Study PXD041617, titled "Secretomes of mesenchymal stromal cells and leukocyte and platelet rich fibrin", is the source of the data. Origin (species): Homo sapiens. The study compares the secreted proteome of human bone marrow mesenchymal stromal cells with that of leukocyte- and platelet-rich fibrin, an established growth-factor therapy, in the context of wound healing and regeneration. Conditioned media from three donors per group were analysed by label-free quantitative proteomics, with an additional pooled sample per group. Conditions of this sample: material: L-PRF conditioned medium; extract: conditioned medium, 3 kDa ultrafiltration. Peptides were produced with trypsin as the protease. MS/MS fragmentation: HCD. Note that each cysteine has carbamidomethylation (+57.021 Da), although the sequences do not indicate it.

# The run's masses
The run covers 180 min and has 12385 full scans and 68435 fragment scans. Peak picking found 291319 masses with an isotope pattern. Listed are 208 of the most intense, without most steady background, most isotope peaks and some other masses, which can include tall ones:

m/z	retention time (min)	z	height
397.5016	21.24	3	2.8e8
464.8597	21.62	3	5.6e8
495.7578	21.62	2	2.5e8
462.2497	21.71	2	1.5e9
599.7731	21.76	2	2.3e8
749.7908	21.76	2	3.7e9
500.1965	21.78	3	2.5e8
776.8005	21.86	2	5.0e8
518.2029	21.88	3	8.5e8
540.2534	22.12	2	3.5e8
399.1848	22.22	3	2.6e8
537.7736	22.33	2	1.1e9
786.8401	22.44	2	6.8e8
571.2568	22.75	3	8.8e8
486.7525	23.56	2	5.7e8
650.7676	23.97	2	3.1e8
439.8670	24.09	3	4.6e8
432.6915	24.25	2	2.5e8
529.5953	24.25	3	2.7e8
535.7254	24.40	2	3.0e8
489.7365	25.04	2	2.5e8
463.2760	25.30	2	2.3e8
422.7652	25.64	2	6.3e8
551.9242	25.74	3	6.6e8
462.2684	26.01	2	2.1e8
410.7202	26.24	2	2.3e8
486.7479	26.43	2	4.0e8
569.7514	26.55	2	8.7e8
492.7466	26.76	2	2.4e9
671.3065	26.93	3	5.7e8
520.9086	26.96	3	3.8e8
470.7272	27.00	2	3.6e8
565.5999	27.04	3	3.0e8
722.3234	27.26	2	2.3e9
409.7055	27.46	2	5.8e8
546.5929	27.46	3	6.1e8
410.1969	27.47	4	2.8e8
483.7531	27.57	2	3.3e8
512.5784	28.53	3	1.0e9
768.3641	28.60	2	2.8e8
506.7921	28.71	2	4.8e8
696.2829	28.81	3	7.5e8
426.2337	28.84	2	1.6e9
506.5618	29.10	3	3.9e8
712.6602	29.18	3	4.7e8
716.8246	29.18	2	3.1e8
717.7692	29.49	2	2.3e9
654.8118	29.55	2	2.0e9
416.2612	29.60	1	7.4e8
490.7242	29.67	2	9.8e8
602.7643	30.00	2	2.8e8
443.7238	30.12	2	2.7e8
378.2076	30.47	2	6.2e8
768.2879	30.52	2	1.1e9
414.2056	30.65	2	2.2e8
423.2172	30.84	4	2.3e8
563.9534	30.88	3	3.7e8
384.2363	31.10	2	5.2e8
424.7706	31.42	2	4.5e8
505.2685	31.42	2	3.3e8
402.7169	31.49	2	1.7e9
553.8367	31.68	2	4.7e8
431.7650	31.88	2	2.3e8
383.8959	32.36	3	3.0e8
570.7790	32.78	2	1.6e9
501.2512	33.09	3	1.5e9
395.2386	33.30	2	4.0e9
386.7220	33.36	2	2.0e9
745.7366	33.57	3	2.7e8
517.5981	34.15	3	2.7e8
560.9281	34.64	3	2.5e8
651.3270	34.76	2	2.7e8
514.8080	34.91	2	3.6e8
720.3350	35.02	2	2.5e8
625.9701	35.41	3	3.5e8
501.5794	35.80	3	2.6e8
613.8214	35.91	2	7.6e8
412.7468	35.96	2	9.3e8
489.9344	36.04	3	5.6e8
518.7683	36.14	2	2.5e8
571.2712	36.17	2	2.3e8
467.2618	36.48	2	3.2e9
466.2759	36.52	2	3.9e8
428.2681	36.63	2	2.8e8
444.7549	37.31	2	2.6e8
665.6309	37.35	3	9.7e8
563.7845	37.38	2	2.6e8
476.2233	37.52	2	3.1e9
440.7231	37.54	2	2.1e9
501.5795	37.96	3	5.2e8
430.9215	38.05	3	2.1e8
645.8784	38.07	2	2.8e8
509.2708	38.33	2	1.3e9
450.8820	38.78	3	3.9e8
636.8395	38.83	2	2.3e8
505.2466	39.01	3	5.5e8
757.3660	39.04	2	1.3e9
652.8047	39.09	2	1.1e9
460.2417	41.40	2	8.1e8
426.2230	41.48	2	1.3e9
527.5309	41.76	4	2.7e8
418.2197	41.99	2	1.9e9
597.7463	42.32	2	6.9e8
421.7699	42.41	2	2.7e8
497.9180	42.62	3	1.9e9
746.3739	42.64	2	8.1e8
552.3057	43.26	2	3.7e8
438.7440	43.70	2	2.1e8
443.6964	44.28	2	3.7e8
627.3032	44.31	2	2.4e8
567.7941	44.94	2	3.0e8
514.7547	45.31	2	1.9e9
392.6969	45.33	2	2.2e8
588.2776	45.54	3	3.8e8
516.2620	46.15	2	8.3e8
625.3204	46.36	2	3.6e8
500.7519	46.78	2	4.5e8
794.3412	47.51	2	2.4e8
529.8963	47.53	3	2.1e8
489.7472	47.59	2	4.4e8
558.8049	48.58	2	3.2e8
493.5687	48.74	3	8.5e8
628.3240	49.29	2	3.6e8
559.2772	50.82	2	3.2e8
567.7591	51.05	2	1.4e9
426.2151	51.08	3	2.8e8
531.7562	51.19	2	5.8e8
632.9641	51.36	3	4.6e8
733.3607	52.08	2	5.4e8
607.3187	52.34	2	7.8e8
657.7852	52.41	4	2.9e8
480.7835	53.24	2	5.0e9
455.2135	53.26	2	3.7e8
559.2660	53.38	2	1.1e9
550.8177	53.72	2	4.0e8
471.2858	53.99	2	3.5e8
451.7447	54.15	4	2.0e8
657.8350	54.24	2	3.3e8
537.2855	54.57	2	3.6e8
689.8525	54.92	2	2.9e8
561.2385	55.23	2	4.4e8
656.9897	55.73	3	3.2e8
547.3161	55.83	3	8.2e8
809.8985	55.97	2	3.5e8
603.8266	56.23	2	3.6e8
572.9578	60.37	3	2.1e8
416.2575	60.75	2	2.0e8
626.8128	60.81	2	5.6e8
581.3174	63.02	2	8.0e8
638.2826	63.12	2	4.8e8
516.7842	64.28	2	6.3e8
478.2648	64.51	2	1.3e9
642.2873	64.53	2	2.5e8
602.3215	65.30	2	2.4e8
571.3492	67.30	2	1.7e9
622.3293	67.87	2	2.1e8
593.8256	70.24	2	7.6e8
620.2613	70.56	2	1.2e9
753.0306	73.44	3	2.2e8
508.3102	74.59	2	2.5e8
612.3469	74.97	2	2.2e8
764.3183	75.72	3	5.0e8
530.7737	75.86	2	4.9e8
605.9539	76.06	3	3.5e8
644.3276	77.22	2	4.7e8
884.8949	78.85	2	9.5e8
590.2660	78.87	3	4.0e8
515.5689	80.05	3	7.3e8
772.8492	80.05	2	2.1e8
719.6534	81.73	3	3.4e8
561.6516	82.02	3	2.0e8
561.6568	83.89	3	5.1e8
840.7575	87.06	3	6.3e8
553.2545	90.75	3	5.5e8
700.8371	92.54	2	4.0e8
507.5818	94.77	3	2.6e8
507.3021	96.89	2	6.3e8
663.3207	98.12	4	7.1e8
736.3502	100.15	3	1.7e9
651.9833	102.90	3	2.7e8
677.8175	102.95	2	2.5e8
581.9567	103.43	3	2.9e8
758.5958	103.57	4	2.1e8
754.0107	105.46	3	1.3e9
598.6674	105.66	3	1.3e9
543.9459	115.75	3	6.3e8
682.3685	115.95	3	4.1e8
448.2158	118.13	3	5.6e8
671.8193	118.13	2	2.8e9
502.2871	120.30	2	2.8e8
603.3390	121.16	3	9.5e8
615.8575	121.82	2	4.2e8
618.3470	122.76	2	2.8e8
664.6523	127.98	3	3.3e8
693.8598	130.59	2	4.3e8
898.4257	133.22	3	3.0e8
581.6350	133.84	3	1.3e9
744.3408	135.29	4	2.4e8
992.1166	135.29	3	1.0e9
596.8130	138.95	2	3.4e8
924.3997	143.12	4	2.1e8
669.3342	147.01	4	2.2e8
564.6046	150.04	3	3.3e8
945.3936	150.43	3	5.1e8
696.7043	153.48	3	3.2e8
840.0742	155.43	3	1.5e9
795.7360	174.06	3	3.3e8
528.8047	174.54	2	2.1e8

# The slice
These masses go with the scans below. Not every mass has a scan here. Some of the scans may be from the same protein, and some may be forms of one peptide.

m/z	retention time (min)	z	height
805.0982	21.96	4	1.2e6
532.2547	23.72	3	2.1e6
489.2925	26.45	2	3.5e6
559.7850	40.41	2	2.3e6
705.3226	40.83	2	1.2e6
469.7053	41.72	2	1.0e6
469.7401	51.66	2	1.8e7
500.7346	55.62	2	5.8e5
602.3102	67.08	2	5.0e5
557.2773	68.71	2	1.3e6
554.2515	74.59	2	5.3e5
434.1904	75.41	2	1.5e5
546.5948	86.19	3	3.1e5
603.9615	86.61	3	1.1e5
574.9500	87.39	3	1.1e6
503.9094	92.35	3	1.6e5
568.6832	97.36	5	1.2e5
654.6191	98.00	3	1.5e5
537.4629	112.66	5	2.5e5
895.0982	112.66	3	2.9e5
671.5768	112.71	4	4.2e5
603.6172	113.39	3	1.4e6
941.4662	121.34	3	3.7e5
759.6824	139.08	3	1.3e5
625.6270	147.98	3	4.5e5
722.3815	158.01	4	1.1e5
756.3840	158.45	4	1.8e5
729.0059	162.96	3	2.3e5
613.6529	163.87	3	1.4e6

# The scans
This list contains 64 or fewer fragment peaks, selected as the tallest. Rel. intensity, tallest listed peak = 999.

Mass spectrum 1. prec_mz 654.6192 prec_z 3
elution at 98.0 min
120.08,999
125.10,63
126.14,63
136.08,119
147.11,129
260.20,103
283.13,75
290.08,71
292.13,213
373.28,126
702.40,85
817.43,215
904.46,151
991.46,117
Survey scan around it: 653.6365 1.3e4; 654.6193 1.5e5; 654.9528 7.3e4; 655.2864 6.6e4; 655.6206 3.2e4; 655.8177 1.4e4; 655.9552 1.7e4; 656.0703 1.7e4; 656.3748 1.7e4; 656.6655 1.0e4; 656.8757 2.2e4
Shortlist:
#1 SGFFCEENSSDDDVILK (prob. 0.90)
Interpreted peaks:
- imm. F, 120.08
- y7, 817.43
- b3, 292.13
- y8, 904.46
- y1, 147.11
- y3, 373.28
- y2, 260.20
- y6, 702.40
- int CE, 290.08

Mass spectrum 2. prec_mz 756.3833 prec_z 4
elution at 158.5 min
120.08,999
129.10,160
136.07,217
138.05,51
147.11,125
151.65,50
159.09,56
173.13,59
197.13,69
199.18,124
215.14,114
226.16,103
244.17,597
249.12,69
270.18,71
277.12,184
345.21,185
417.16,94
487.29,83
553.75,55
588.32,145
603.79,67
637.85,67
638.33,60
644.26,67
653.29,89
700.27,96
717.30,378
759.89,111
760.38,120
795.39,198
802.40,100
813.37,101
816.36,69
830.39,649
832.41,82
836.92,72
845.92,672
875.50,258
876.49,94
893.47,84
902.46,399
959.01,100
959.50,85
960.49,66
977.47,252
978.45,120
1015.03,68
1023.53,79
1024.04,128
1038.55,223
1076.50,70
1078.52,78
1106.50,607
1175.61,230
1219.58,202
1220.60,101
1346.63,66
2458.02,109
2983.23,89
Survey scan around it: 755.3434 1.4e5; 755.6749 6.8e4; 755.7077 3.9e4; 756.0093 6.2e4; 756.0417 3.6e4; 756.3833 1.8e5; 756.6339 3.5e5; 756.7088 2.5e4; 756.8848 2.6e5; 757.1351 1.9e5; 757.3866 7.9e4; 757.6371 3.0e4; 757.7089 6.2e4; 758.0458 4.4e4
Shortlist:
#1 KSEEENLFEIITADEVHYFLQAATPK (prob. 0.99)
Interpreted peaks:
- imm. F, 120.08
- y15 2+, 845.92
- b7, 830.39
- b9, 1106.50
- y2, 244.17
- y16 2+, 902.46
- b6, 717.30
- y8, 875.50
- b8, 977.47
- y10, 1175.61
- y9, 1038.55
- imm. Y, 136.07
- b10, 1219.58
- y14 2+, 795.39
- y3, 345.21
- int FE, 277.12
- y1-H2O, 129.10
- y10 2+, 588.32
- y18 2+ M+1, 1024.04
- y1, 147.11
- int IT, 215.14
- y13 2+, 759.89
- y2-H2O, 226.16
- b7-NH3, 813.37
- y17 2+, 959.01
- b6-NH3, 700.27
- y23 3+, 893.47
- y5, 487.29
- y18 2+, 1023.53
- y15-H2O 2+, 836.92
- int FE-CO, 249.12
- int IT-H2O, 197.13
- y18-NH3 2+, 1015.03
- y11 2+, 637.85
- b9 2+, 553.75

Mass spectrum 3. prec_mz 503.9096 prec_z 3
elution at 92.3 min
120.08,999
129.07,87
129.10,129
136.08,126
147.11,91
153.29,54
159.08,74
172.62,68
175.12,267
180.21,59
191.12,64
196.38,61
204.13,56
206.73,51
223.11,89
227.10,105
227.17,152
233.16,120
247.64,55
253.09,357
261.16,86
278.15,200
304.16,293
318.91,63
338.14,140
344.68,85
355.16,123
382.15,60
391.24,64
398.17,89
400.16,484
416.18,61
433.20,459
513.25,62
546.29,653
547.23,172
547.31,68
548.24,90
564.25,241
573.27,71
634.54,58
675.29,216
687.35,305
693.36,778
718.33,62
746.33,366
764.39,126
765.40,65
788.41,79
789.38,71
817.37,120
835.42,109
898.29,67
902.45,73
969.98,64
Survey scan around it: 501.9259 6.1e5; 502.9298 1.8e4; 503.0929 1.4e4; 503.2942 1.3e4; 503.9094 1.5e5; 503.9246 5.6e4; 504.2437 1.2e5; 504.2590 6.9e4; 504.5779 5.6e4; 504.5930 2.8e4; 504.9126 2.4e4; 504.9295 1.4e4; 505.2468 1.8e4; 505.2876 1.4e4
Shortlist:
#1 DHFFQAAFLEER (prob. 0.99)
Interpreted peaks:
- imm. F, 120.08
- y5, 693.36
- y4, 546.29
- b3, 400.16
- y3, 433.20
- b6, 746.33
- b2, 253.09
- y2, 304.16
- y1, 175.12
- b5, 675.29
- b4, 547.23
- b5 2+, 338.14
- y6, 764.39
- int FL-CO, 233.16
- b7, 817.37
- y7, 835.42
- int FL, 261.16
- a6, 718.33
- y3-NH3, 416.18
- b3-H2O, 382.15

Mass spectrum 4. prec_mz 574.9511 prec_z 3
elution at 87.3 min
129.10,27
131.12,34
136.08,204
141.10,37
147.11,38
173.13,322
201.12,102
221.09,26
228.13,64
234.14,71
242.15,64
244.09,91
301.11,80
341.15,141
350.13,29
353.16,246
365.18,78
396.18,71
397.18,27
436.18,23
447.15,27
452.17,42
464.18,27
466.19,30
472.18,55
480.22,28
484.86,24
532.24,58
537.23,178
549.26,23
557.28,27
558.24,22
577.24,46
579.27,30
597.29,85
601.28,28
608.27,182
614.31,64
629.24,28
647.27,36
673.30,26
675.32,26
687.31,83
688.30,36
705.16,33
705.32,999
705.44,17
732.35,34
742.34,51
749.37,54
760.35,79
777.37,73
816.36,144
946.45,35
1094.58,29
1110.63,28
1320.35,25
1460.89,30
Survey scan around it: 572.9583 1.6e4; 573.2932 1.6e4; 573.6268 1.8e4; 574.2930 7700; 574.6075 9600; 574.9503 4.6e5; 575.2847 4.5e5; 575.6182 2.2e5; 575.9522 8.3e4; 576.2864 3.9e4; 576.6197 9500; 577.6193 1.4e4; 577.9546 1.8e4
Shortlist:
#1 SLLNEGYLQPAGDMSK (prob. 0.99)
Interpreted peaks:
- y7, 705.32
- a2, 173.13
- y7 2+, 353.16
- imm. Y, 136.08
- y6, 608.27
- y5, 537.23
- y8-NH3, 816.36
- int PAGD, 341.15
- b2, 201.12
- int NE, 244.09
- b6-NH3, 597.29
- y7-H2O, 687.31
- int NEG, 301.11
- b7-NH3, 760.35
- y3, 365.18
- b7, 777.37
- y2, 234.14
- int LN, 228.13
- b6, 614.31
- int LQ, 242.15
- int PAGDM, 472.18
- y1, 147.11
- int EGY, 350.13
- y1-H2O, 129.10
- int NEGY, 464.18
- int GY, 221.09

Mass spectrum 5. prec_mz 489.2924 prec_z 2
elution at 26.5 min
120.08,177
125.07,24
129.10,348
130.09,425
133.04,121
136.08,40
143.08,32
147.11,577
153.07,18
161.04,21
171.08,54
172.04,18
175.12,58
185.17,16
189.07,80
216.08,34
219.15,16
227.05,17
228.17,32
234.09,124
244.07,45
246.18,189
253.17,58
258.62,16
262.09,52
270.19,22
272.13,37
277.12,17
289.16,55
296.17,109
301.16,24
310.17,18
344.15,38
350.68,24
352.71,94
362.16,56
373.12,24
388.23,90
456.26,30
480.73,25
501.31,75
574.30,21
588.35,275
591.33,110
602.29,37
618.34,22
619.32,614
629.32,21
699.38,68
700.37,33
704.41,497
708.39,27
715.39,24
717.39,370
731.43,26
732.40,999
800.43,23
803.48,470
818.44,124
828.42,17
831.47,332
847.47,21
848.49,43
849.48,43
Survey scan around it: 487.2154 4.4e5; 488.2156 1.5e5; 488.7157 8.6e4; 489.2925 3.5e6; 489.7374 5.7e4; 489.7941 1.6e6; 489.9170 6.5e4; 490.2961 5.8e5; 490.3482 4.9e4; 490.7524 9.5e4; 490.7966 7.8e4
Shortlist:
#1 IREGYLVK (prob. 0.95)
Interpreted peaks:
- b6, 732.40
- b5, 619.32
- y1, 147.11
- a6, 704.41
- a7, 803.48
- y1-NH3, 130.09
- y1-H2O, 129.10
- b7, 831.47
- y2, 246.18
- a5, 591.33
- b2-NH3, 253.17
- imm. Y, 136.08
- b5-NH3, 602.29
- y2-H2O, 228.17
- b4, 456.26
- y6, 708.39
- b2, 270.19
- y7-NH3, 847.47
- b5 2+, 310.17

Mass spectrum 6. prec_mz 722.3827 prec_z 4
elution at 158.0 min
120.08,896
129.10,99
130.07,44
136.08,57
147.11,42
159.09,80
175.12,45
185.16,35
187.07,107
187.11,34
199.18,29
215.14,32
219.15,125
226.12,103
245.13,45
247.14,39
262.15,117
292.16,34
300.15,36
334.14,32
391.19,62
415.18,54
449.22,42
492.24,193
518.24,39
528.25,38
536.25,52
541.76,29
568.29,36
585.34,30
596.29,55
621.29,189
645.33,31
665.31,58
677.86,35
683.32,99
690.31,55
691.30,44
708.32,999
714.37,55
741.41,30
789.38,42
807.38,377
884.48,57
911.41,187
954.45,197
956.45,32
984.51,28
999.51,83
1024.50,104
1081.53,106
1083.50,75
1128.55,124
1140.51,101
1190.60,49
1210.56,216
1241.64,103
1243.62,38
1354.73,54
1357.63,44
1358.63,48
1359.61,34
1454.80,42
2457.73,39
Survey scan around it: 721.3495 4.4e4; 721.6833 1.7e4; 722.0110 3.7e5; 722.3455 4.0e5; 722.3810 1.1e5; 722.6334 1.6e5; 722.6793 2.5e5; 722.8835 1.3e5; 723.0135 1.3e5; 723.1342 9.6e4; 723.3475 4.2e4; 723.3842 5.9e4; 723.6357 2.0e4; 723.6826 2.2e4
Shortlist:
#1 GSVFNTWKPMWVVLLEDGIEFYKK (prob. 0.90)
Interpreted peaks:
- imm. F, 120.08
- y9, 1128.55
- y10, 1241.64
- b3-H2O, 226.12
- y1-H2O, 129.10
- y8, 999.51
- imm. W, 159.09
- b4, 391.19
- imm. Y, 136.08
- y7, 884.48
- y5, 714.37
- y11, 1354.73
- int PMW, 415.18
- y1, 147.11
- int GIE, 300.15
- y11 2+, 677.86
- y4, 585.34

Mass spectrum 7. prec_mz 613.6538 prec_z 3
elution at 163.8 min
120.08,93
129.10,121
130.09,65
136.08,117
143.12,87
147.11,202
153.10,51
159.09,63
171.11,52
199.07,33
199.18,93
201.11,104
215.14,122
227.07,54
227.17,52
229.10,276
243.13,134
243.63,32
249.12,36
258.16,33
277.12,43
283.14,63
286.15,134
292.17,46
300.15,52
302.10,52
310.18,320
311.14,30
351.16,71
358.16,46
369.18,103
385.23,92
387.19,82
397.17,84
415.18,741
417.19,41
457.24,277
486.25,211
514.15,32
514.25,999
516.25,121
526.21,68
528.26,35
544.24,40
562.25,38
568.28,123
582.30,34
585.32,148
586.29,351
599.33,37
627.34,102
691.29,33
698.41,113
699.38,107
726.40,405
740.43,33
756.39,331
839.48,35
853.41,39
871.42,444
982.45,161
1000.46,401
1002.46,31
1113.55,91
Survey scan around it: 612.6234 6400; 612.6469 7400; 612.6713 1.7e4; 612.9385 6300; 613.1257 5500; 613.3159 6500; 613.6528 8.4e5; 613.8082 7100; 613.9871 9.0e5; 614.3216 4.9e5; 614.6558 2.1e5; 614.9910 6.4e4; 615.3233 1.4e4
Shortlist:
#1 PMWVVLLEDGIEFYK (prob. 0.99)
Interpreted peaks:
- b4, 514.25
- b3, 415.18
- y7, 871.42
- b6, 726.40
- y8, 1000.46
- y4, 586.29
- y6, 756.39
- y2, 310.18
- y3, 457.24
- b2, 229.10
- a4, 486.25
- y1, 147.11
- y8-H2O, 982.45
- int LE, 243.13
- int WV, 286.15
- y4-H2O, 568.28
- int LE-CO, 215.14
- y1-H2O, 129.10
- imm. Y, 136.08
- a6, 698.41
- a2, 201.11
- imm. F, 120.08
- int LL-CO, 199.18
- y9, 1113.55
- int GI-CO, 143.12
- b3-H2O, 397.17
- a3, 387.19
- y1-NH3, 130.09
- imm. W, 159.09
- int FY-CO, 283.14
- int GI, 171.11
- int EDG, 302.10
- int LL, 227.17
- int GIE, 300.15
- int LED, 358.16
- y2-H2O, 292.17
- int EF, 277.12
- int MWV, 417.19
- y7-H2O, 853.41
- int EF-CO, 249.12
- b7, 839.48
- int FY, 311.14

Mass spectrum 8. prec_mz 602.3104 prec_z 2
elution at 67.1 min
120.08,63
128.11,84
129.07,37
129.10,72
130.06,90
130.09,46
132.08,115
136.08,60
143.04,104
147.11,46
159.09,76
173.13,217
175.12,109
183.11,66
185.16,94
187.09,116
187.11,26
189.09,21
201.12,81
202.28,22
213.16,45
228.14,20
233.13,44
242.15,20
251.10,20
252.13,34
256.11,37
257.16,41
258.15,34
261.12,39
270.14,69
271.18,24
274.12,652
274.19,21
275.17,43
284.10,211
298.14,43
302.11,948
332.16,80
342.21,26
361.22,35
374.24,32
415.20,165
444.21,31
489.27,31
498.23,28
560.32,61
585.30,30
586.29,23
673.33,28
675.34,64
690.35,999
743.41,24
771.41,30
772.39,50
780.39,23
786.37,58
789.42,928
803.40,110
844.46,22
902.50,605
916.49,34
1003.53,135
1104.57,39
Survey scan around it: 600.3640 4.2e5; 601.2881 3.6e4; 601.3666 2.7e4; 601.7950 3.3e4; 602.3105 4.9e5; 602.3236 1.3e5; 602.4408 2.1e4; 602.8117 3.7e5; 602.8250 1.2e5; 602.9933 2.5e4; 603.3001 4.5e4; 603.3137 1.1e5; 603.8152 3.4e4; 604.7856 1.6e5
Shortlist:
#1 DWLVSNQSVR (prob. 0.99)
Interpreted peaks:
- y6, 690.35
- b2, 302.11
- y7, 789.42
- a2, 274.12
- y8, 902.50
- b2-H2O, 284.10
- b3, 415.20
- y1, 175.12
- int LV-CO, 185.16
- imm. W, 159.09
- y7-NH3, 772.39
- int LV, 213.16
- y2-NH3, 257.16
- y3, 361.22
- y4, 489.27
- y7-H2O, 771.41
- y6-NH3, 673.33
- int VS, 187.11
- y2, 274.19

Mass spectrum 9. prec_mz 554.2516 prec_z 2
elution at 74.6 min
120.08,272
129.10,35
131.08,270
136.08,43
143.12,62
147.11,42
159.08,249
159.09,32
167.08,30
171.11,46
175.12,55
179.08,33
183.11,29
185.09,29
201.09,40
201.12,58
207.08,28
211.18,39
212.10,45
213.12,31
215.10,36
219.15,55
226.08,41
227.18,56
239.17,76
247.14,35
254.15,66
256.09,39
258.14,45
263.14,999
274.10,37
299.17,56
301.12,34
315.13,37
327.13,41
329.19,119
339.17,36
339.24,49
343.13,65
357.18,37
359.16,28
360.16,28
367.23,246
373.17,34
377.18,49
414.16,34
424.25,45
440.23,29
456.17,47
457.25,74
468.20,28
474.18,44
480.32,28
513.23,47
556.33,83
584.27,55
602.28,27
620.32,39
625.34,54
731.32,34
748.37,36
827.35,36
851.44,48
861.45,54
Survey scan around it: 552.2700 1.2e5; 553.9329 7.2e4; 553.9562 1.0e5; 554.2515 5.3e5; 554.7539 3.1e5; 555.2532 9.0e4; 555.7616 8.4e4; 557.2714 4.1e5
Shortlist:
#1 SAVDGTAENPF (prob. 0.99)
Interpreted peaks:
- y2, 263.14
- imm. F, 120.08
- a2, 131.08
- b2, 159.08
- int AV-CO, 143.12
- b7-H2O, 584.27
- y3, 377.18
- b6-H2O, 513.23
- int AV, 171.11
- b3, 258.14
- int NP, 212.10
- int AE, 201.09
- int DGT-H2O, 256.09
- int AEN, 315.13
- int DGT, 274.10
- b9-H2O, 827.35
- int VD, 215.10
- b4, 373.17
- b8, 731.32
- y3-NH3, 360.16
- b7, 602.28

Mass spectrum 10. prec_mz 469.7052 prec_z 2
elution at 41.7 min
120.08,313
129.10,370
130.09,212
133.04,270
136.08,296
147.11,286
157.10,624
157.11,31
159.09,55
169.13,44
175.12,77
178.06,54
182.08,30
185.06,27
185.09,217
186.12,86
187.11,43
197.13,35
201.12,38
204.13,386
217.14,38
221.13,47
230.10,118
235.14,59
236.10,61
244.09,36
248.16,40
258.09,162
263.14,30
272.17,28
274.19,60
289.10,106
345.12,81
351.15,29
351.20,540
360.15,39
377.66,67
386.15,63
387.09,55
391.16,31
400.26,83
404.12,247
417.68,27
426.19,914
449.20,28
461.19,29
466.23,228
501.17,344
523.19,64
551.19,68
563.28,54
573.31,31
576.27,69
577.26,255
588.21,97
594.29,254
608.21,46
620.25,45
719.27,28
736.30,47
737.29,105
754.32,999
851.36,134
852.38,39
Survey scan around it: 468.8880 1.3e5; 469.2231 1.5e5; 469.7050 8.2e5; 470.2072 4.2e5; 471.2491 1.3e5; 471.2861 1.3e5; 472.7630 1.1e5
Shortlist:
#1 SPCQDFGK (prob. 0.99)
Interpreted peaks:
- y6, 754.32
- y7 2+, 426.19
- a2, 157.10
- y3, 351.20
- y2, 204.13
- y1-H2O, 129.10
- int PCQD, 501.17
- imm. F, 120.08
- y1, 147.11
- imm. C(cam), 133.04
- y5-NH3, 577.26
- y5, 594.29
- int CQD, 404.12
- y4, 466.23
- b2, 185.09
- y1-NH3, 130.09
- int PC, 258.09
- y7, 851.36
- int PC-CO, 230.10
- int CQ, 289.10
- y6-NH3, 737.29
- b5, 588.21
- y2-H2O, 186.12
- b3, 345.12
- y5-H2O, 576.27
- int CQDF, 551.19
- y6 2+, 377.66
- int PCQ, 386.15
- y6-H2O, 736.30
- y2-NH3, 187.11
- int QD, 244.09
- prec-NH3 2+, 461.19
- y7-NH3 2+, 417.68

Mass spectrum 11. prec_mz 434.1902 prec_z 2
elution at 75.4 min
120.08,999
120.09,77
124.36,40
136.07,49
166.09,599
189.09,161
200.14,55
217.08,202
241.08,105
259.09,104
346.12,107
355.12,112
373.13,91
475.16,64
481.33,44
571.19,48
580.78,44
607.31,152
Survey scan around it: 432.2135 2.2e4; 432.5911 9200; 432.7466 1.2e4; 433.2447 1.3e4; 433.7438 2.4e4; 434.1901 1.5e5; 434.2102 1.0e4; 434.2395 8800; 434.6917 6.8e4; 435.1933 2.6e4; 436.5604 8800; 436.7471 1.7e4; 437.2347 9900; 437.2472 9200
Shortlist:
#1 SEEENLF (prob. 0.95)
Interpreted peaks:
- imm. F, 120.08
- y1, 166.09
- b2, 217.08
- a2, 189.09
- int EEN-H2O, 355.12
- b3, 346.12
- int EE-H2O, 241.08
- int EE, 259.09
- int EEN, 373.13
- b4, 475.16

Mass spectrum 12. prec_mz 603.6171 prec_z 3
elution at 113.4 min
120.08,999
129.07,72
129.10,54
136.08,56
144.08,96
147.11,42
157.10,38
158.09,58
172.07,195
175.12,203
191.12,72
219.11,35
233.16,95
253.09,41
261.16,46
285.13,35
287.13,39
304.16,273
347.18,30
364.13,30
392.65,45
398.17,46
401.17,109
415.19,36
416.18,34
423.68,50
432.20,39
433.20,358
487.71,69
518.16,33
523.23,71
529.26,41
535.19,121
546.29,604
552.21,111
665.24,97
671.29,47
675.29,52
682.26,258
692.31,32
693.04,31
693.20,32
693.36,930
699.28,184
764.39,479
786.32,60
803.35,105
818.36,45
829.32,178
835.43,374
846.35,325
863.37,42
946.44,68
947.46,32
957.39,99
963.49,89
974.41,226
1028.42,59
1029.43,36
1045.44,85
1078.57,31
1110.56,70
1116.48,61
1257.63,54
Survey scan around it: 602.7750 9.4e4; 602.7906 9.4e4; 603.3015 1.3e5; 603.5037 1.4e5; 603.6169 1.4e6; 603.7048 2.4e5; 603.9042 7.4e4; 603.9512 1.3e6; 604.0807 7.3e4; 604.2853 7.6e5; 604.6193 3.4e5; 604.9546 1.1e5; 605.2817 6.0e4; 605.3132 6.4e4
Against scan 3, the neutral mass is about 299.12 Da heavier. Recurring here: that scan's y1, y2, y3, y4, y5, y6 and y7. Moved by the same mass, divided by the ion's charge: that scan's b2 to 552.21 (b4 here), b3 to 699.28 (b5 here), b4 to 846.35 (b6 here), b5 to 974.41 (b7 here), b5 2+ to 487.71 (b7 2+ here).
Shortlist:
#1 (+43.01)-QQDHFFQAAFLEER (prob. 0.70)
Interpreted peaks:
- imm. F, 120.08
- y5, 693.36
- y4, 546.29
- y6, 764.39
- y7, 835.43
- y3, 433.20
- b6, 846.35
- y2, 304.16
- b5-NH3, 682.26
- b7, 974.41
- y1, 175.12
- b1, 172.07
- b5, 699.28
- b6-NH3, 829.32
- b4-NH3, 535.19
- b4, 552.21
- b7-NH3, 957.39
- a1, 144.08
- int FL-CO, 233.16
- y8, 963.49
- b8, 1045.44
- int AF-CO, 191.12
- b8 2+, 523.23
- y9, 1110.56
- b7 2+, 487.71
- b9, 1116.48
- b8-NH3, 1028.42
- y1-NH3, 158.09
- y10, 1257.63
- b6 2+, 423.68
- a5, 671.29
- int FL, 261.16
- a6, 818.36
- y4-NH3, 529.26
- int DH, 253.09
- y2-NH3, 287.13
- int AF, 219.11
- int HF, 285.13
- y3-NH3, 416.18

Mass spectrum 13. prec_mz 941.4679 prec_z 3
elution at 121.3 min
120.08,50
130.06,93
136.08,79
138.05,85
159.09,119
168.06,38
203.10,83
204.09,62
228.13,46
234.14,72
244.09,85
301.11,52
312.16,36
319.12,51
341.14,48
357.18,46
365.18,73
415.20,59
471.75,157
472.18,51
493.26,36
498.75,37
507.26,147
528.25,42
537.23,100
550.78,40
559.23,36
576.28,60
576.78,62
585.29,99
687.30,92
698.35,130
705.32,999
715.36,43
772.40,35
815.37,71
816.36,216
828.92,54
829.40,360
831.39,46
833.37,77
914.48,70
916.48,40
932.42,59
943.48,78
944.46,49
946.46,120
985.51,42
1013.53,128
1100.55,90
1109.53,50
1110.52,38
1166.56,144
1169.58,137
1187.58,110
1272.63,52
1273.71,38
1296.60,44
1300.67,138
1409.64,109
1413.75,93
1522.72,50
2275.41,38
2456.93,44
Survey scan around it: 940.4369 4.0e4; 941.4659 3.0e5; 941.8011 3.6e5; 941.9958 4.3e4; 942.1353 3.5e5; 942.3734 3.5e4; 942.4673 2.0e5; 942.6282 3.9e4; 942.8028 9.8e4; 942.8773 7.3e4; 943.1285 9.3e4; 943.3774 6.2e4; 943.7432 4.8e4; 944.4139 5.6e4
Relative to scan 4, this peptide measures about 1099.55 Da heavier. Recurring here: that scan's y2, y3, y5 and y7. Shifted by that mass: scan 4's b2 to 1300.67 (b12 here).
Shortlist:
#1 NRQEGLMIASSLLNEGYLQPAGDMSK (prob. 0.99)
Interpreted peaks:
- y7, 705.32
- b7, 829.40
- y8-NH3, 816.36
- b8 2+, 471.75
- b9 2+, 507.26
- y11, 1166.56
- b12, 1300.67
- b11-H2O, 1169.58
- b6, 698.35
- b9, 1013.53
- y9, 946.46
- b11, 1187.58
- y13, 1409.64
- y5, 537.23
- b11-H2O 2+, 585.29
- b13, 1413.75
- y7-H2O, 687.30
- b10, 1100.55
- int NE, 244.09
- imm. Y, 136.08
- y8, 833.37
- y3, 365.18
- y2, 234.14
- y8-H2O, 815.37
- b7 2+, 415.20
- b15 2+, 828.92
- int NEG, 301.11
- y14, 1522.72
- y10, 1109.53
- int PAGD, 341.14
- int LNE, 357.18
- int LN, 228.13
- b4, 528.25
- b10 2+, 550.78
- b9-NH3 2+, 498.75

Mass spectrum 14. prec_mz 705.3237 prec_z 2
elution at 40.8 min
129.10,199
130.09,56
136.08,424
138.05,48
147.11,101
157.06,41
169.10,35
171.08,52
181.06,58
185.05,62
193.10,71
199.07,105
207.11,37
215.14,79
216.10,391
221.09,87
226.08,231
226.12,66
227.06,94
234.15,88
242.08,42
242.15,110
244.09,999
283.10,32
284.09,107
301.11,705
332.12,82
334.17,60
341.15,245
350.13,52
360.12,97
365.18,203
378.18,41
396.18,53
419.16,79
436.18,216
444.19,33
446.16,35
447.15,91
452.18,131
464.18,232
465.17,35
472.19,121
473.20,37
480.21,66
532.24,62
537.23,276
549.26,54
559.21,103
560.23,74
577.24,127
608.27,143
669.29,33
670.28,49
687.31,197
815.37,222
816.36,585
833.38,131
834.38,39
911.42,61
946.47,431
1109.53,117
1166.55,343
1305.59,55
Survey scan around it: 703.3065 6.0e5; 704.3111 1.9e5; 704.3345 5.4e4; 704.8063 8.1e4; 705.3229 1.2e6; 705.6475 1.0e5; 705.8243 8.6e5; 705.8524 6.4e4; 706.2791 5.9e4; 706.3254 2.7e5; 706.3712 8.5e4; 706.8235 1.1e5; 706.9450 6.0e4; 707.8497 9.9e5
Relative to scan 4, this peptide measures about 313.20 Da lighter. Recurring here: scan 4's y1, y2, y3, y5 and y6. Moved by the same mass: scan 4's b6 to 301.11 (b3 here), b7 to 464.18 (b4 here).
Shortlist:
#1 NEGYLQPAGDMSK (prob. 0.99)
Interpreted peaks:
- b2, 244.09
- b3, 301.11
- y8-NH3, 816.36
- y9, 946.47
- imm. Y, 136.08
- a2, 216.10
- y11, 1166.55
- y5, 537.23
- int PAGD, 341.15
- b4, 464.18
- b2-H2O, 226.08
- y8-H2O, 815.37
- a4, 436.18
- y3, 365.18
- y1-H2O, 129.10
- b6-H2O, 687.31
- y6, 608.27
- y8, 833.38
- int PAGDM, 472.19
- y10, 1109.53
- int LQ, 242.15
- b3-NH3, 284.09
- y1, 147.11
- b2-NH3, 227.06
- b4-NH3, 447.15
- y2, 234.15
- int GY, 221.09
- int EGY-H2O, 332.12
- int GY-CO, 193.10
- y4, 480.21
- int QP, 226.12
- int GYL, 334.17
- y1-NH3, 130.09
- int EGY, 350.13
- int PA, 169.10
- b3-H2O, 283.10

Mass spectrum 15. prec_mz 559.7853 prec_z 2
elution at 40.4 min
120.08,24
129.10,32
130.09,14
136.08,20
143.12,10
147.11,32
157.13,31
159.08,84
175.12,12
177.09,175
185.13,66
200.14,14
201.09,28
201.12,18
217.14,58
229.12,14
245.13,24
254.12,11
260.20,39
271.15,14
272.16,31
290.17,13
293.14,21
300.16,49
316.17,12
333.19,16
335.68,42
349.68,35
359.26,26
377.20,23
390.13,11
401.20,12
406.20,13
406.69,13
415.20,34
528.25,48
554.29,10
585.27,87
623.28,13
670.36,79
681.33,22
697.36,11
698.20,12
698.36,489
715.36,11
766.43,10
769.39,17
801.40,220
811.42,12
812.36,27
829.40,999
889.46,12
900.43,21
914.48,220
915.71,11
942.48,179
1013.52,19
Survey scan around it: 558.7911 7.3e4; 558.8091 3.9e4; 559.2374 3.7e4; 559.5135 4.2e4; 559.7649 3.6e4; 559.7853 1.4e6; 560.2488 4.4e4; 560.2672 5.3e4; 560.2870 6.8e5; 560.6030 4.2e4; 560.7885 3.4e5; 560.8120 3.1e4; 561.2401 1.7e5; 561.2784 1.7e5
Compared with scan 13, the neutral mass is about 1703.83 Da lighter. The peaks in common include that scan's b4, b6, b7, b7 2+ and b9.
Shortlist:
#1 NRQEGLMIAS (prob. 0.99)
Interpreted peaks:
- b7, 829.40
- b6, 698.36
- a7, 801.40
- a8, 914.48
- b8, 942.48
- y2, 177.09
- b5, 585.27
- y2-H2O, 159.08
- a6, 670.36
- int IA, 185.13
- int LM-CO, 217.14
- int EGL, 300.16
- b4, 528.25
- b6 2+, 349.68
- b7 2+, 415.20
- int IA-CO, 157.13
- y3-H2O, 272.16
- b7-NH3, 812.36
- int LM, 245.13
- b6-NH3, 681.33
- b5 2+, 293.14
- b9, 1013.52
- b2, 271.15
- b7-NH3 2+, 406.69
- b7-H2O 2+, 406.20
- y3, 290.17
- int MIA, 316.17
- b2-NH3, 254.12

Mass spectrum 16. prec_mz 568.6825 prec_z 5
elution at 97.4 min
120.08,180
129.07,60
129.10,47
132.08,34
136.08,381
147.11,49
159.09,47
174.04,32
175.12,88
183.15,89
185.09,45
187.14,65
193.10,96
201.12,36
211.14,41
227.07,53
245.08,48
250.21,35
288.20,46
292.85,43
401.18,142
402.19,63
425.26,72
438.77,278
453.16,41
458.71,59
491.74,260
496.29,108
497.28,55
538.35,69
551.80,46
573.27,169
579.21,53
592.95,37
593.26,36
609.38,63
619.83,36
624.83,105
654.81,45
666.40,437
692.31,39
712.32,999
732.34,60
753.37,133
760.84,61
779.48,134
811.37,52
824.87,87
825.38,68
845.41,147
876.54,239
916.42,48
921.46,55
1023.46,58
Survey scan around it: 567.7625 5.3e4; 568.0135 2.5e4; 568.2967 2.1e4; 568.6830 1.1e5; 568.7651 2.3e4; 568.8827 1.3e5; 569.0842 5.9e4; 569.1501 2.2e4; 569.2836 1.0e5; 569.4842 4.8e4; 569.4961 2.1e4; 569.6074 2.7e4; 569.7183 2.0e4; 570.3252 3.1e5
Shortlist:
#1 REDPAYLHYYDPAGAEDPLGAIHLR (prob. 0.99)
Interpreted peaks:
- b11 2+, 712.32
- y6, 666.40
- imm. Y, 136.08
- y8 2+, 438.77
- b8 2+, 491.74
- y8, 876.54
- b9 2+, 573.27
- b7, 845.41
- b3, 401.18
- y7, 779.48
- y9 2+, 496.29
- y12 2+, 624.83
- int PL-CO, 183.15
- y1, 175.12
- b14 2+, 824.87
- y3, 425.26
- y4, 538.35
- y5, 609.38
- b12 2+, 760.84
- int AG, 129.07
- b6, 732.34
- int ED-H2O, 227.07
- int ED, 245.08
- y2, 288.20
- y10-H2O 2+, 551.80
- b10 2+, 654.81
- y8 3+, 292.85
- int PL, 211.14

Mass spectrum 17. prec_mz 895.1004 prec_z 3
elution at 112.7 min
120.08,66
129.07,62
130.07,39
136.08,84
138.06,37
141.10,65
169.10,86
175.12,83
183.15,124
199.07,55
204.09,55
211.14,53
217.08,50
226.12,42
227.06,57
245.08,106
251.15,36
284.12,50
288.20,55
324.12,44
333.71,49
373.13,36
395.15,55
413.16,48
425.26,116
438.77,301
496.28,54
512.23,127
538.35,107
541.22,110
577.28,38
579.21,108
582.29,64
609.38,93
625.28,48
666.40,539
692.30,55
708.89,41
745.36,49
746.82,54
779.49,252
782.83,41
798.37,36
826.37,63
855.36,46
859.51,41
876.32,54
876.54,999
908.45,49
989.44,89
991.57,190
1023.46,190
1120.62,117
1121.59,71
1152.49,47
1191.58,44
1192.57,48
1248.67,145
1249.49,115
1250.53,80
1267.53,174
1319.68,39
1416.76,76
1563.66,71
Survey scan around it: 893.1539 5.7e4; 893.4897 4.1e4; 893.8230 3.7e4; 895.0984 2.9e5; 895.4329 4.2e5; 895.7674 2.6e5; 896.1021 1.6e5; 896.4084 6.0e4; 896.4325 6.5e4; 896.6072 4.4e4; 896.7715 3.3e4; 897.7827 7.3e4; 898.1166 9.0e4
Against scan 16, this peptide measures about 156.10 Da lighter. The peaks in common include that scan's y3, y4, y5, y6, y7, y8, y8 2+ and y9 2+. Moved by the same mass, divided by the ion's charge: scan 16's b3 to 245.08 (b2 here), b14 2+ to 746.82 (b13 2+ here).
Shortlist:
#1 EDPAYLHYYDPAGAEDPLGAIHLR (prob. 0.99)
Interpreted peaks:
- y8, 876.54
- y6, 666.40
- y8 2+, 438.77
- y7, 779.49
- y9, 991.57
- b10, 1267.53
- y12, 1248.67
- int PL-CO, 183.15
- y10, 1120.62
- y3, 425.26
- b10-H2O, 1249.49
- int PAGAED, 541.22
- y4, 538.35
- b2, 245.08
- y5, 609.38
- b8, 989.44
- int PA, 169.10
- imm. Y, 136.08
- y1, 175.12
- y14, 1416.76
- b14, 1563.66
- int PA-CO, 141.10
- b7, 826.37
- int AG, 129.07
- b2-H2O, 227.06
- b4-H2O, 395.15
- y2, 288.20
- y9 2+, 496.28
- b13 2+, 746.82
- int PL, 211.14
- a2, 217.08
- int DPA, 284.12
- y6 2+, 333.71
- b4, 413.16
- b9, 1152.49
- b3-H2O, 324.12
- int PAG, 226.12
- y8-NH3, 859.51
- y14 2+, 708.89
- int GAED, 373.13
- int LH, 251.15

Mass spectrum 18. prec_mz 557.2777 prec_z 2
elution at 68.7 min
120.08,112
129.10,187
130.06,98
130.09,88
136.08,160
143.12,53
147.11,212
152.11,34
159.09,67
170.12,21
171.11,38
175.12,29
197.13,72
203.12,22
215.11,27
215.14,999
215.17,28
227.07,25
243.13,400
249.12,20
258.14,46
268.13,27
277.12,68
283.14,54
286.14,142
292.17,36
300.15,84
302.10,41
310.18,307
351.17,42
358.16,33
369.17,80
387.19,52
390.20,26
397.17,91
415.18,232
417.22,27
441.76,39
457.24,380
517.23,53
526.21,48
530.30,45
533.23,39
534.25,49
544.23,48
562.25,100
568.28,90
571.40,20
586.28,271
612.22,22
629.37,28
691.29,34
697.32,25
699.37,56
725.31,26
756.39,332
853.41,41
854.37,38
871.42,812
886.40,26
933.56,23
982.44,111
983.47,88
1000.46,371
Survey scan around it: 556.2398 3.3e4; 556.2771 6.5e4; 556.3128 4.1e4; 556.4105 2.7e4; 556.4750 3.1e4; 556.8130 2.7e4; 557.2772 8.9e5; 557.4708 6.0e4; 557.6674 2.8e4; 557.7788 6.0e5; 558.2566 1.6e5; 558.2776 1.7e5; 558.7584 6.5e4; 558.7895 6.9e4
Compared with scan 7, this peptide measures about 725.40 Da lighter. The peaks in common include that scan's y1, y2, y3, y4, y6, y7 and y8.
Shortlist:
#1 LEDGIEFYK (prob. 0.99)
Interpreted peaks:
- a2, 215.14
- y7, 871.42
- b2, 243.13
- y3, 457.24
- y8, 1000.46
- y6, 756.39
- y2, 310.18
- y4, 586.28
- b4, 415.18
- y1, 147.11
- y1-H2O, 129.10
- imm. Y, 136.08
- int DGI, 286.14
- imm. F, 120.08
- y8-H2O, 982.44
- b4-H2O, 397.17
- y4-H2O, 568.28
- y1-NH3, 130.09
- int GIE, 300.15
- int EF, 277.12
- y5, 699.37
- int GI-CO, 143.12
- a4, 387.19
- int EDG, 302.10
- y7-H2O, 853.41
- int GI, 171.11
- y2-H2O, 292.17
- b3, 358.16
- int IEF, 390.20
- int EF-CO, 249.12

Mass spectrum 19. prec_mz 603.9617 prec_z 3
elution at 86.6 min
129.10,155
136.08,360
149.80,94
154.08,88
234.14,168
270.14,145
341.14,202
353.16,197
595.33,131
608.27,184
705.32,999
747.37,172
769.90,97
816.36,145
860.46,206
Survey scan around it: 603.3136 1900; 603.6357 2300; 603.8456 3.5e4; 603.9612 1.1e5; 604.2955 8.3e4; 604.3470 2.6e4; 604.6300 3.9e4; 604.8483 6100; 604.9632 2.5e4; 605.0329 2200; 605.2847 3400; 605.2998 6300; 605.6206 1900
Compared with scan 4, the neutral mass is about 87.03 Da heavier. The peaks in common include that scan's y2, y6, y7 and y7 2+.
Shortlist:
#1 SSLLNEGYLQPAGDMSK (prob. 0.60)
Interpreted peaks:
- y7, 705.32
- imm. Y, 136.08
- int PAGD, 341.14
- y7 2+, 353.16
- y6, 608.27
- y2, 234.14
- y1-H2O, 129.10
- b3-H2O, 270.14
- y8-NH3, 816.36

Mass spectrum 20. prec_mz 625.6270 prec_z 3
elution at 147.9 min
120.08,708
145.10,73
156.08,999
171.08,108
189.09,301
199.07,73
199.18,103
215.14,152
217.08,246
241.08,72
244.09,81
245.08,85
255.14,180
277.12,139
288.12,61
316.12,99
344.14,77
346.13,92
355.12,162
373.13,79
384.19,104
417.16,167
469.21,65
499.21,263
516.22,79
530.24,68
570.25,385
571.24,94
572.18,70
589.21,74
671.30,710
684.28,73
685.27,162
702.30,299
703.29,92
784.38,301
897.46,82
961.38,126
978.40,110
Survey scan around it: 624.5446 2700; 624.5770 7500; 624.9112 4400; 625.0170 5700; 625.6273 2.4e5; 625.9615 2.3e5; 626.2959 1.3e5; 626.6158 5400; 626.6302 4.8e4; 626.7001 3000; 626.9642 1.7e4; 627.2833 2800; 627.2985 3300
Shortlist:
#1 SEEENLFEIITADEVH (prob. 0.99)
Interpreted peaks:
- y1, 156.08
- y6, 671.30
- imm. F, 120.08
- y5, 570.25
- a2, 189.09
- y7, 784.38
- b6, 702.30
- y4, 499.21
- b2, 217.08
- y2, 255.14
- int TADE, 417.16
- b6-NH3, 685.27
- int EEN-H2O, 355.12
- int IT, 215.14
- int FE, 277.12
- b8-NH3, 961.38
- b8, 978.40
- y3, 384.19
- b3, 346.13
- int DE, 245.08
- y8, 897.46
- int EN, 244.09
- int EEN, 373.13
- int DEV, 344.14
- b5, 589.21
- b2-H2O, 199.07
- b6-H2O, 684.28
- b5-NH3, 572.18
- int TAD, 288.12

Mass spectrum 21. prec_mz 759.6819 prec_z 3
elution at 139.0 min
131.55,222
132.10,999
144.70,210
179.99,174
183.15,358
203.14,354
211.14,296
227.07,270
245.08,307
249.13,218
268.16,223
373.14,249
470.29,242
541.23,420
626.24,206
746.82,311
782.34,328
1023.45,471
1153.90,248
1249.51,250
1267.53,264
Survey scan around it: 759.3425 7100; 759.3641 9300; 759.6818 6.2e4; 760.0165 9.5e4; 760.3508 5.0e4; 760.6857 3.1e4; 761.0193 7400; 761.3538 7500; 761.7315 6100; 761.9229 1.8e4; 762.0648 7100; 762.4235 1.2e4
Against scan 17, this peptide measures about 406.26 Da lighter. The peaks in common include scan 17's b2, b10 and b13 2+.
Shortlist:
#1 EDPAYLHYYDPAGAEDPLGAI (prob. 0.90)
Interpreted peaks:
- y1, 132.10
- int PAGAED, 541.23
- int PL-CO, 183.15
- y2, 203.14
- b14 2+, 782.34
- b13 2+, 746.82
- b2, 245.08
- int PL, 211.14
- b2-H2O, 227.07
- b10, 1267.53
- b10-H2O, 1249.51
- int GAED, 373.14
- int PLG, 268.16

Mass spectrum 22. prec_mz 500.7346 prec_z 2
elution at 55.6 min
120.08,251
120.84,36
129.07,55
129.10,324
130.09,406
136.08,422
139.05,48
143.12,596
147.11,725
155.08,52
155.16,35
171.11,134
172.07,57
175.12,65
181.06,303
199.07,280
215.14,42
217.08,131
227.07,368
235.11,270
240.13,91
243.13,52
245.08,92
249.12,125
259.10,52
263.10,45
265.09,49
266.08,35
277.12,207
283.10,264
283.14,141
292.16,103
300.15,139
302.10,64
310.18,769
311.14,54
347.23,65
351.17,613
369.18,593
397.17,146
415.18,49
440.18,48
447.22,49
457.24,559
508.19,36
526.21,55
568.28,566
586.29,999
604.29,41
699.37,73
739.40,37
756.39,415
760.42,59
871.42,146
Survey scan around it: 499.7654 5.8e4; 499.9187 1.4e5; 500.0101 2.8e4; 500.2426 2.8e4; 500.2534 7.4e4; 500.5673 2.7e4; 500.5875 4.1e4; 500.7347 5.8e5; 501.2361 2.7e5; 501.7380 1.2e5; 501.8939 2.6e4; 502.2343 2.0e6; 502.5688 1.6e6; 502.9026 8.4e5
Against scan 18, this peptide measures about 113.09 Da lighter. Recurring here: scan 18's y1, y2, y3, y4, y5, y6 and y7. Shifted by that mass: scan 18's b3 to 245.08 (b2 here), b4 to 302.10 (b3 here).
Shortlist:
#1 EDGIEFYK (prob. 0.99)
Interpreted peaks:
- y4, 586.29
- y2, 310.18
- y1, 147.11
- int GI-CO, 143.12
- y4-H2O, 568.28
- y3, 457.24
- imm. Y, 136.08
- y6, 756.39
- y1-NH3, 130.09
- b2-H2O, 227.07
- y1-H2O, 129.10
- imm. F, 120.08
- int EF, 277.12
- y7, 871.42
- b4-H2O, 397.17
- int FY-CO, 283.14
- int GIE, 300.15
- int GI, 171.11
- a2, 217.08
- int EF-CO, 249.12
- y2-H2O, 292.16
- b2, 245.08
- y5, 699.37
- b3, 302.10
- b5-H2O, 526.21
- int FY, 311.14
- int IE, 243.13
- int GIEF, 447.22
- b4, 415.18
- int EFY, 440.18
- int IE-CO, 215.14

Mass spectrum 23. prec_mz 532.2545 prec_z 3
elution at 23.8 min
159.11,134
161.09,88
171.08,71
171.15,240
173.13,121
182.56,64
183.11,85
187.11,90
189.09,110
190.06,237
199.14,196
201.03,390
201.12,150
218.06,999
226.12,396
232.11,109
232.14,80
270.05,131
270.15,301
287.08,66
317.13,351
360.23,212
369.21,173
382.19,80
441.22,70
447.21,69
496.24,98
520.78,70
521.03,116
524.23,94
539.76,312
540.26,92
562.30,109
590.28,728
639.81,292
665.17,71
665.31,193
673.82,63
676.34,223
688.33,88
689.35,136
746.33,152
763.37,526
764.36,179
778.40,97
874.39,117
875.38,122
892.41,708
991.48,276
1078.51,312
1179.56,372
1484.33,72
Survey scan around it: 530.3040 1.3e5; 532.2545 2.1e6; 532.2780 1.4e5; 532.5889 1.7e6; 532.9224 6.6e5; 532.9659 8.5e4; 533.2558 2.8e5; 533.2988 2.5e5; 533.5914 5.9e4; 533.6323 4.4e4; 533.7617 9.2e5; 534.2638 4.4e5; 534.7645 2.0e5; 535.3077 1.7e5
Shortlist:
#1 GCVVTSVESNSN(+0.98)GRK (prob. 0.98)
Interpreted peaks:
- b2, 218.06
- y11 2+, 590.28
- y8, 892.41
- y7, 763.37
- y11, 1179.56
- b3, 317.13
- y10, 1078.51
- y10 2+, 539.76
- y12 2+, 639.81
- y9, 991.48
- int VV-CO, 171.15
- a2, 190.06
- y6, 676.34
- y3, 360.23
- int VV, 199.14
- y7-NH3, 746.33
- int VT, 201.12
- y13 2+, 689.35
- int SV-CO, 159.11
- y8-NH3, 875.38
- int VT-CO, 173.13
- y8-H2O, 874.39
- int TS, 189.09
- y5, 562.30
- y9 2+, 496.24
- int SV, 187.11
- int TS-CO, 161.09
- int VT-H2O, 183.11
- y7 2+, 382.19
- int TS-H2O, 171.08

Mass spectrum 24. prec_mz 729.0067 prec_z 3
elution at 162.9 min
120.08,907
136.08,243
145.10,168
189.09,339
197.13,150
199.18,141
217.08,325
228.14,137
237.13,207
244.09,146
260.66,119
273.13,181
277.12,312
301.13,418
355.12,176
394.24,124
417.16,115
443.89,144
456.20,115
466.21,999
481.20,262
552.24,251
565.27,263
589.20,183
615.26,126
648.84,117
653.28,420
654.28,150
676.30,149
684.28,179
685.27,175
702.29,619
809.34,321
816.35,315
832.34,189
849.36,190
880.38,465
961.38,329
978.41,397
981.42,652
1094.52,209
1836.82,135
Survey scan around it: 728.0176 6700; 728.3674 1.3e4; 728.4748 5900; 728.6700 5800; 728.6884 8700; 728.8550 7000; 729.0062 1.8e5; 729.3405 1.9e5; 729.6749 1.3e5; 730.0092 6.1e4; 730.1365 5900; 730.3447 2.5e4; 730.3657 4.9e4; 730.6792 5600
Compared with scan 20, the neutral mass is about 310.14 Da heavier. Recurring here: scan 20's b2, b5, b6 and b8. Shifted by that mass: scan 20's y1 to 466.21 (y3 here), y2 to 565.27 (y4 here), y4 to 809.34 (y6 here), y5 to 880.38 (y7 here), y6 to 981.42 (y8 here).
Shortlist:
#1 SEEENLFEIITADEVHYF (prob. 0.99)
Interpreted peaks:
- y3, 466.21
- imm. F, 120.08
- y8, 981.42
- b6, 702.29
- y7, 880.38
- int HY, 301.13
- b8, 978.41
- a2, 189.09
- b8-NH3, 961.38
- b2, 217.08
- y6, 809.34
- int FE, 277.12
- y4, 565.27
- int DEVH, 481.20
- imm. Y, 136.08
- y9, 1094.52
- int VH, 237.13
- b7, 849.36
- b7-NH3, 832.34
- b5, 589.20
- int HY-CO, 273.13
- b6-H2O, 684.28
- b6-NH3, 685.27
- y5-H2O, 676.30
- int EN, 244.09

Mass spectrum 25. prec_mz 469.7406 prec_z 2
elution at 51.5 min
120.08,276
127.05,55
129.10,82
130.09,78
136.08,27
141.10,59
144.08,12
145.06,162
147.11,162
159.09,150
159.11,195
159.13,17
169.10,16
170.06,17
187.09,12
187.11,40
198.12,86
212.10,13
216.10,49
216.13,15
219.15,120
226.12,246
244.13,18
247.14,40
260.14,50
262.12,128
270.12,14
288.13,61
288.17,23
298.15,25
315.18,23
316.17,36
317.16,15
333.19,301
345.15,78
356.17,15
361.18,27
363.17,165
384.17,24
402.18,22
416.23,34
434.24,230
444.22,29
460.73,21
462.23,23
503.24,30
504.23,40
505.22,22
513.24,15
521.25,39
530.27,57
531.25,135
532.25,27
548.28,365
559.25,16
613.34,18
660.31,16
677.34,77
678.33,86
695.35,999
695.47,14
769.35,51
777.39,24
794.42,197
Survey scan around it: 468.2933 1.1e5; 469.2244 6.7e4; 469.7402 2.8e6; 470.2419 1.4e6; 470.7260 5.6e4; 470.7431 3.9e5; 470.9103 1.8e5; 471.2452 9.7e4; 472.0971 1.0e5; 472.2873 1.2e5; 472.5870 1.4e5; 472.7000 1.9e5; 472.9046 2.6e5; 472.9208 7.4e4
Shortlist:
#1 GSVFNTWK (prob. 0.99)
Interpreted peaks:
- y5, 695.35
- y4, 548.28
- y2, 333.19
- imm. F, 120.08
- b3-H2O, 226.12
- y3, 434.24
- y6, 794.42
- int SV-CO, 159.11
- int FNT, 363.17
- b2, 145.06
- y1, 147.11
- imm. W, 159.09
- y4-NH3, 531.25
- int FN, 262.12
- int VF-CO, 219.15
- y5-NH3, 678.33
- y1-H2O, 129.10
- y1-NH3, 130.09
- int FNT-H2O, 345.15
- y5-H2O, 677.34
- int TW, 288.13
- y4-H2O, 530.27
- b2-H2O, 127.05
- int TW-CO, 260.14
- int NT, 216.10
- int VF, 247.14
- int SV, 187.11
- y2-NH3, 316.17
- y3-H2O, 416.23
- int VFN, 361.18
- y6-NH3, 777.39
- int NTW-H2O, 384.17
- y2-H2O, 315.18
- int VFNT, 462.23
- int NTW, 402.18
- prec-H2O 2+, 460.73
- b3, 244.13
- int SV-H2O, 169.10
- a3, 216.13
- int TW-H2O, 270.12

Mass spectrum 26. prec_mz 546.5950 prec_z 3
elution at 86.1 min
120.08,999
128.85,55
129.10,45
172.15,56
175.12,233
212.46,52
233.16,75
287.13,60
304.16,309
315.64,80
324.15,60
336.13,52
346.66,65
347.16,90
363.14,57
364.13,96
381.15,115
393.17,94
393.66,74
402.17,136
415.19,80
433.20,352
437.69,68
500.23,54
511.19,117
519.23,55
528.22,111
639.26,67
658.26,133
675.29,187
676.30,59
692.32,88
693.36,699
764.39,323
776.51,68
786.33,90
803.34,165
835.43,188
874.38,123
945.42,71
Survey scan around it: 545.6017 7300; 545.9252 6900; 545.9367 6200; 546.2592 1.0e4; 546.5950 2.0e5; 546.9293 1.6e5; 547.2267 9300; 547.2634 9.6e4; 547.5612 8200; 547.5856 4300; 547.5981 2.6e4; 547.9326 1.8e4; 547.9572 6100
Against scan 3, this peptide measures about 128.06 Da heavier. Recurring here: that scan's y1, y2, y3, y5, y6 and y7. Moved by the same mass, divided by the ion's charge: that scan's b2 to 381.15 (b3 here), b3 to 528.22 (b4 here), b4 to 675.29 (b5 here), b5 to 803.34 (b6 here), b5 2+ to 402.17 (b6 2+ here).
Shortlist:
#1 QDHFFQAAFLEER (prob. 0.99)
Interpreted peaks:
- imm. F, 120.08
- y5, 693.36
- y3, 433.20
- y6, 764.39
- y2, 304.16
- y1, 175.12
- y7, 835.43
- b5, 675.29
- b6, 803.34
- b6 2+, 402.17
- b5-NH3, 658.26
- b7, 874.38
- b4-NH3, 511.19
- b3, 381.15
- b4, 528.22
- b3-NH3, 364.13
- b6-H2O 2+, 393.17
- b6-NH3, 786.33
- y3-H2O, 415.19
- b6-NH3 2+, 393.66
- b8, 945.42
- b7 2+, 437.69
- y2-NH3, 287.13
- b3-H2O, 363.14

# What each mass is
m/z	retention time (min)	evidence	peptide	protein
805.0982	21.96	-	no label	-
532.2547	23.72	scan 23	GCVVTSVESNSN(+0.98)GRK	PLEK
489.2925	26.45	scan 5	IREGYLVK	PLEK
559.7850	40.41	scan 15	NRQEGLMIAS	PLEK
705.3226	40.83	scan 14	NEGYLQPAGDMSK	PLEK
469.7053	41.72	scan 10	SPCQDFGK	PLEK
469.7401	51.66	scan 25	GSVFNTWK	PLEK
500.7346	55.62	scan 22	EDGIEFYK	PLEK
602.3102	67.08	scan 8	DWLVSNQSVR	PLEK
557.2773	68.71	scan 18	LEDGIEFYK	PLEK
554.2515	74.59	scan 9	SAVDGTAENPF	PLEK
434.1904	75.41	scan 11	SEEENLF	PLEK
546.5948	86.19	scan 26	QDHFFQAAFLEER	PLEK
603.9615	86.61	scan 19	SSLLNEGYLQPAGDMSK (uncertain)	PLEK, if the peptide is right
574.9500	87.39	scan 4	SLLNEGYLQPAGDMSK	PLEK
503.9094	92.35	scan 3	DHFFQAAFLEER	PLEK
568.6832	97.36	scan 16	REDPAYLHYYDPAGAEDPLGAIHLR	PLEK
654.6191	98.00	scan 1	SGFFCEENSSDDDVILK	PLEK
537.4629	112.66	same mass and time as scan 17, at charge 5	EDPAYLHYYDPAGAEDPLGAIHLR	PLEK
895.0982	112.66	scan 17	EDPAYLHYYDPAGAEDPLGAIHLR	PLEK
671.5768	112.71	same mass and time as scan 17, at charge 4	EDPAYLHYYDPAGAEDPLGAIHLR	PLEK
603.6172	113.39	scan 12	(+43.01)-QQDHFFQAAFLEER (uncertain)	PLEK, if the peptide is right
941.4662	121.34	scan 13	NRQEGLMIASSLLNEGYLQPAGDMSK	PLEK
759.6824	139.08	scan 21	EDPAYLHYYDPAGAEDPLGAI	PLEK
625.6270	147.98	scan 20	SEEENLFEIITADEVH	PLEK
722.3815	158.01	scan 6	GSVFNTWKPMWVVLLEDGIEFYKK	PLEK
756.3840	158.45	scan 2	KSEEENLFEIITADEVHYFLQAATPK	PLEK
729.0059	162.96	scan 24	SEEENLFEIITADEVHYF	PLEK
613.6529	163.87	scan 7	PMWVVLLEDGIEFYK	PLEK

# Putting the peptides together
- Scans 1, 2, 3, 4, 5, 6, 7, 8, 9, 10, 11, 13, 14, 15, 16, 17, 18, 20, 21, 22, 23, 24, 25 and 26: 24 peptides of Pleckstrin (PLEK, P08567). These scans cover residues 6-13, 15-38, 57-64, 77-89, 163-209, 222-238 and 269-333 of its 350 residues. Scans 12 and 19 may belong here too.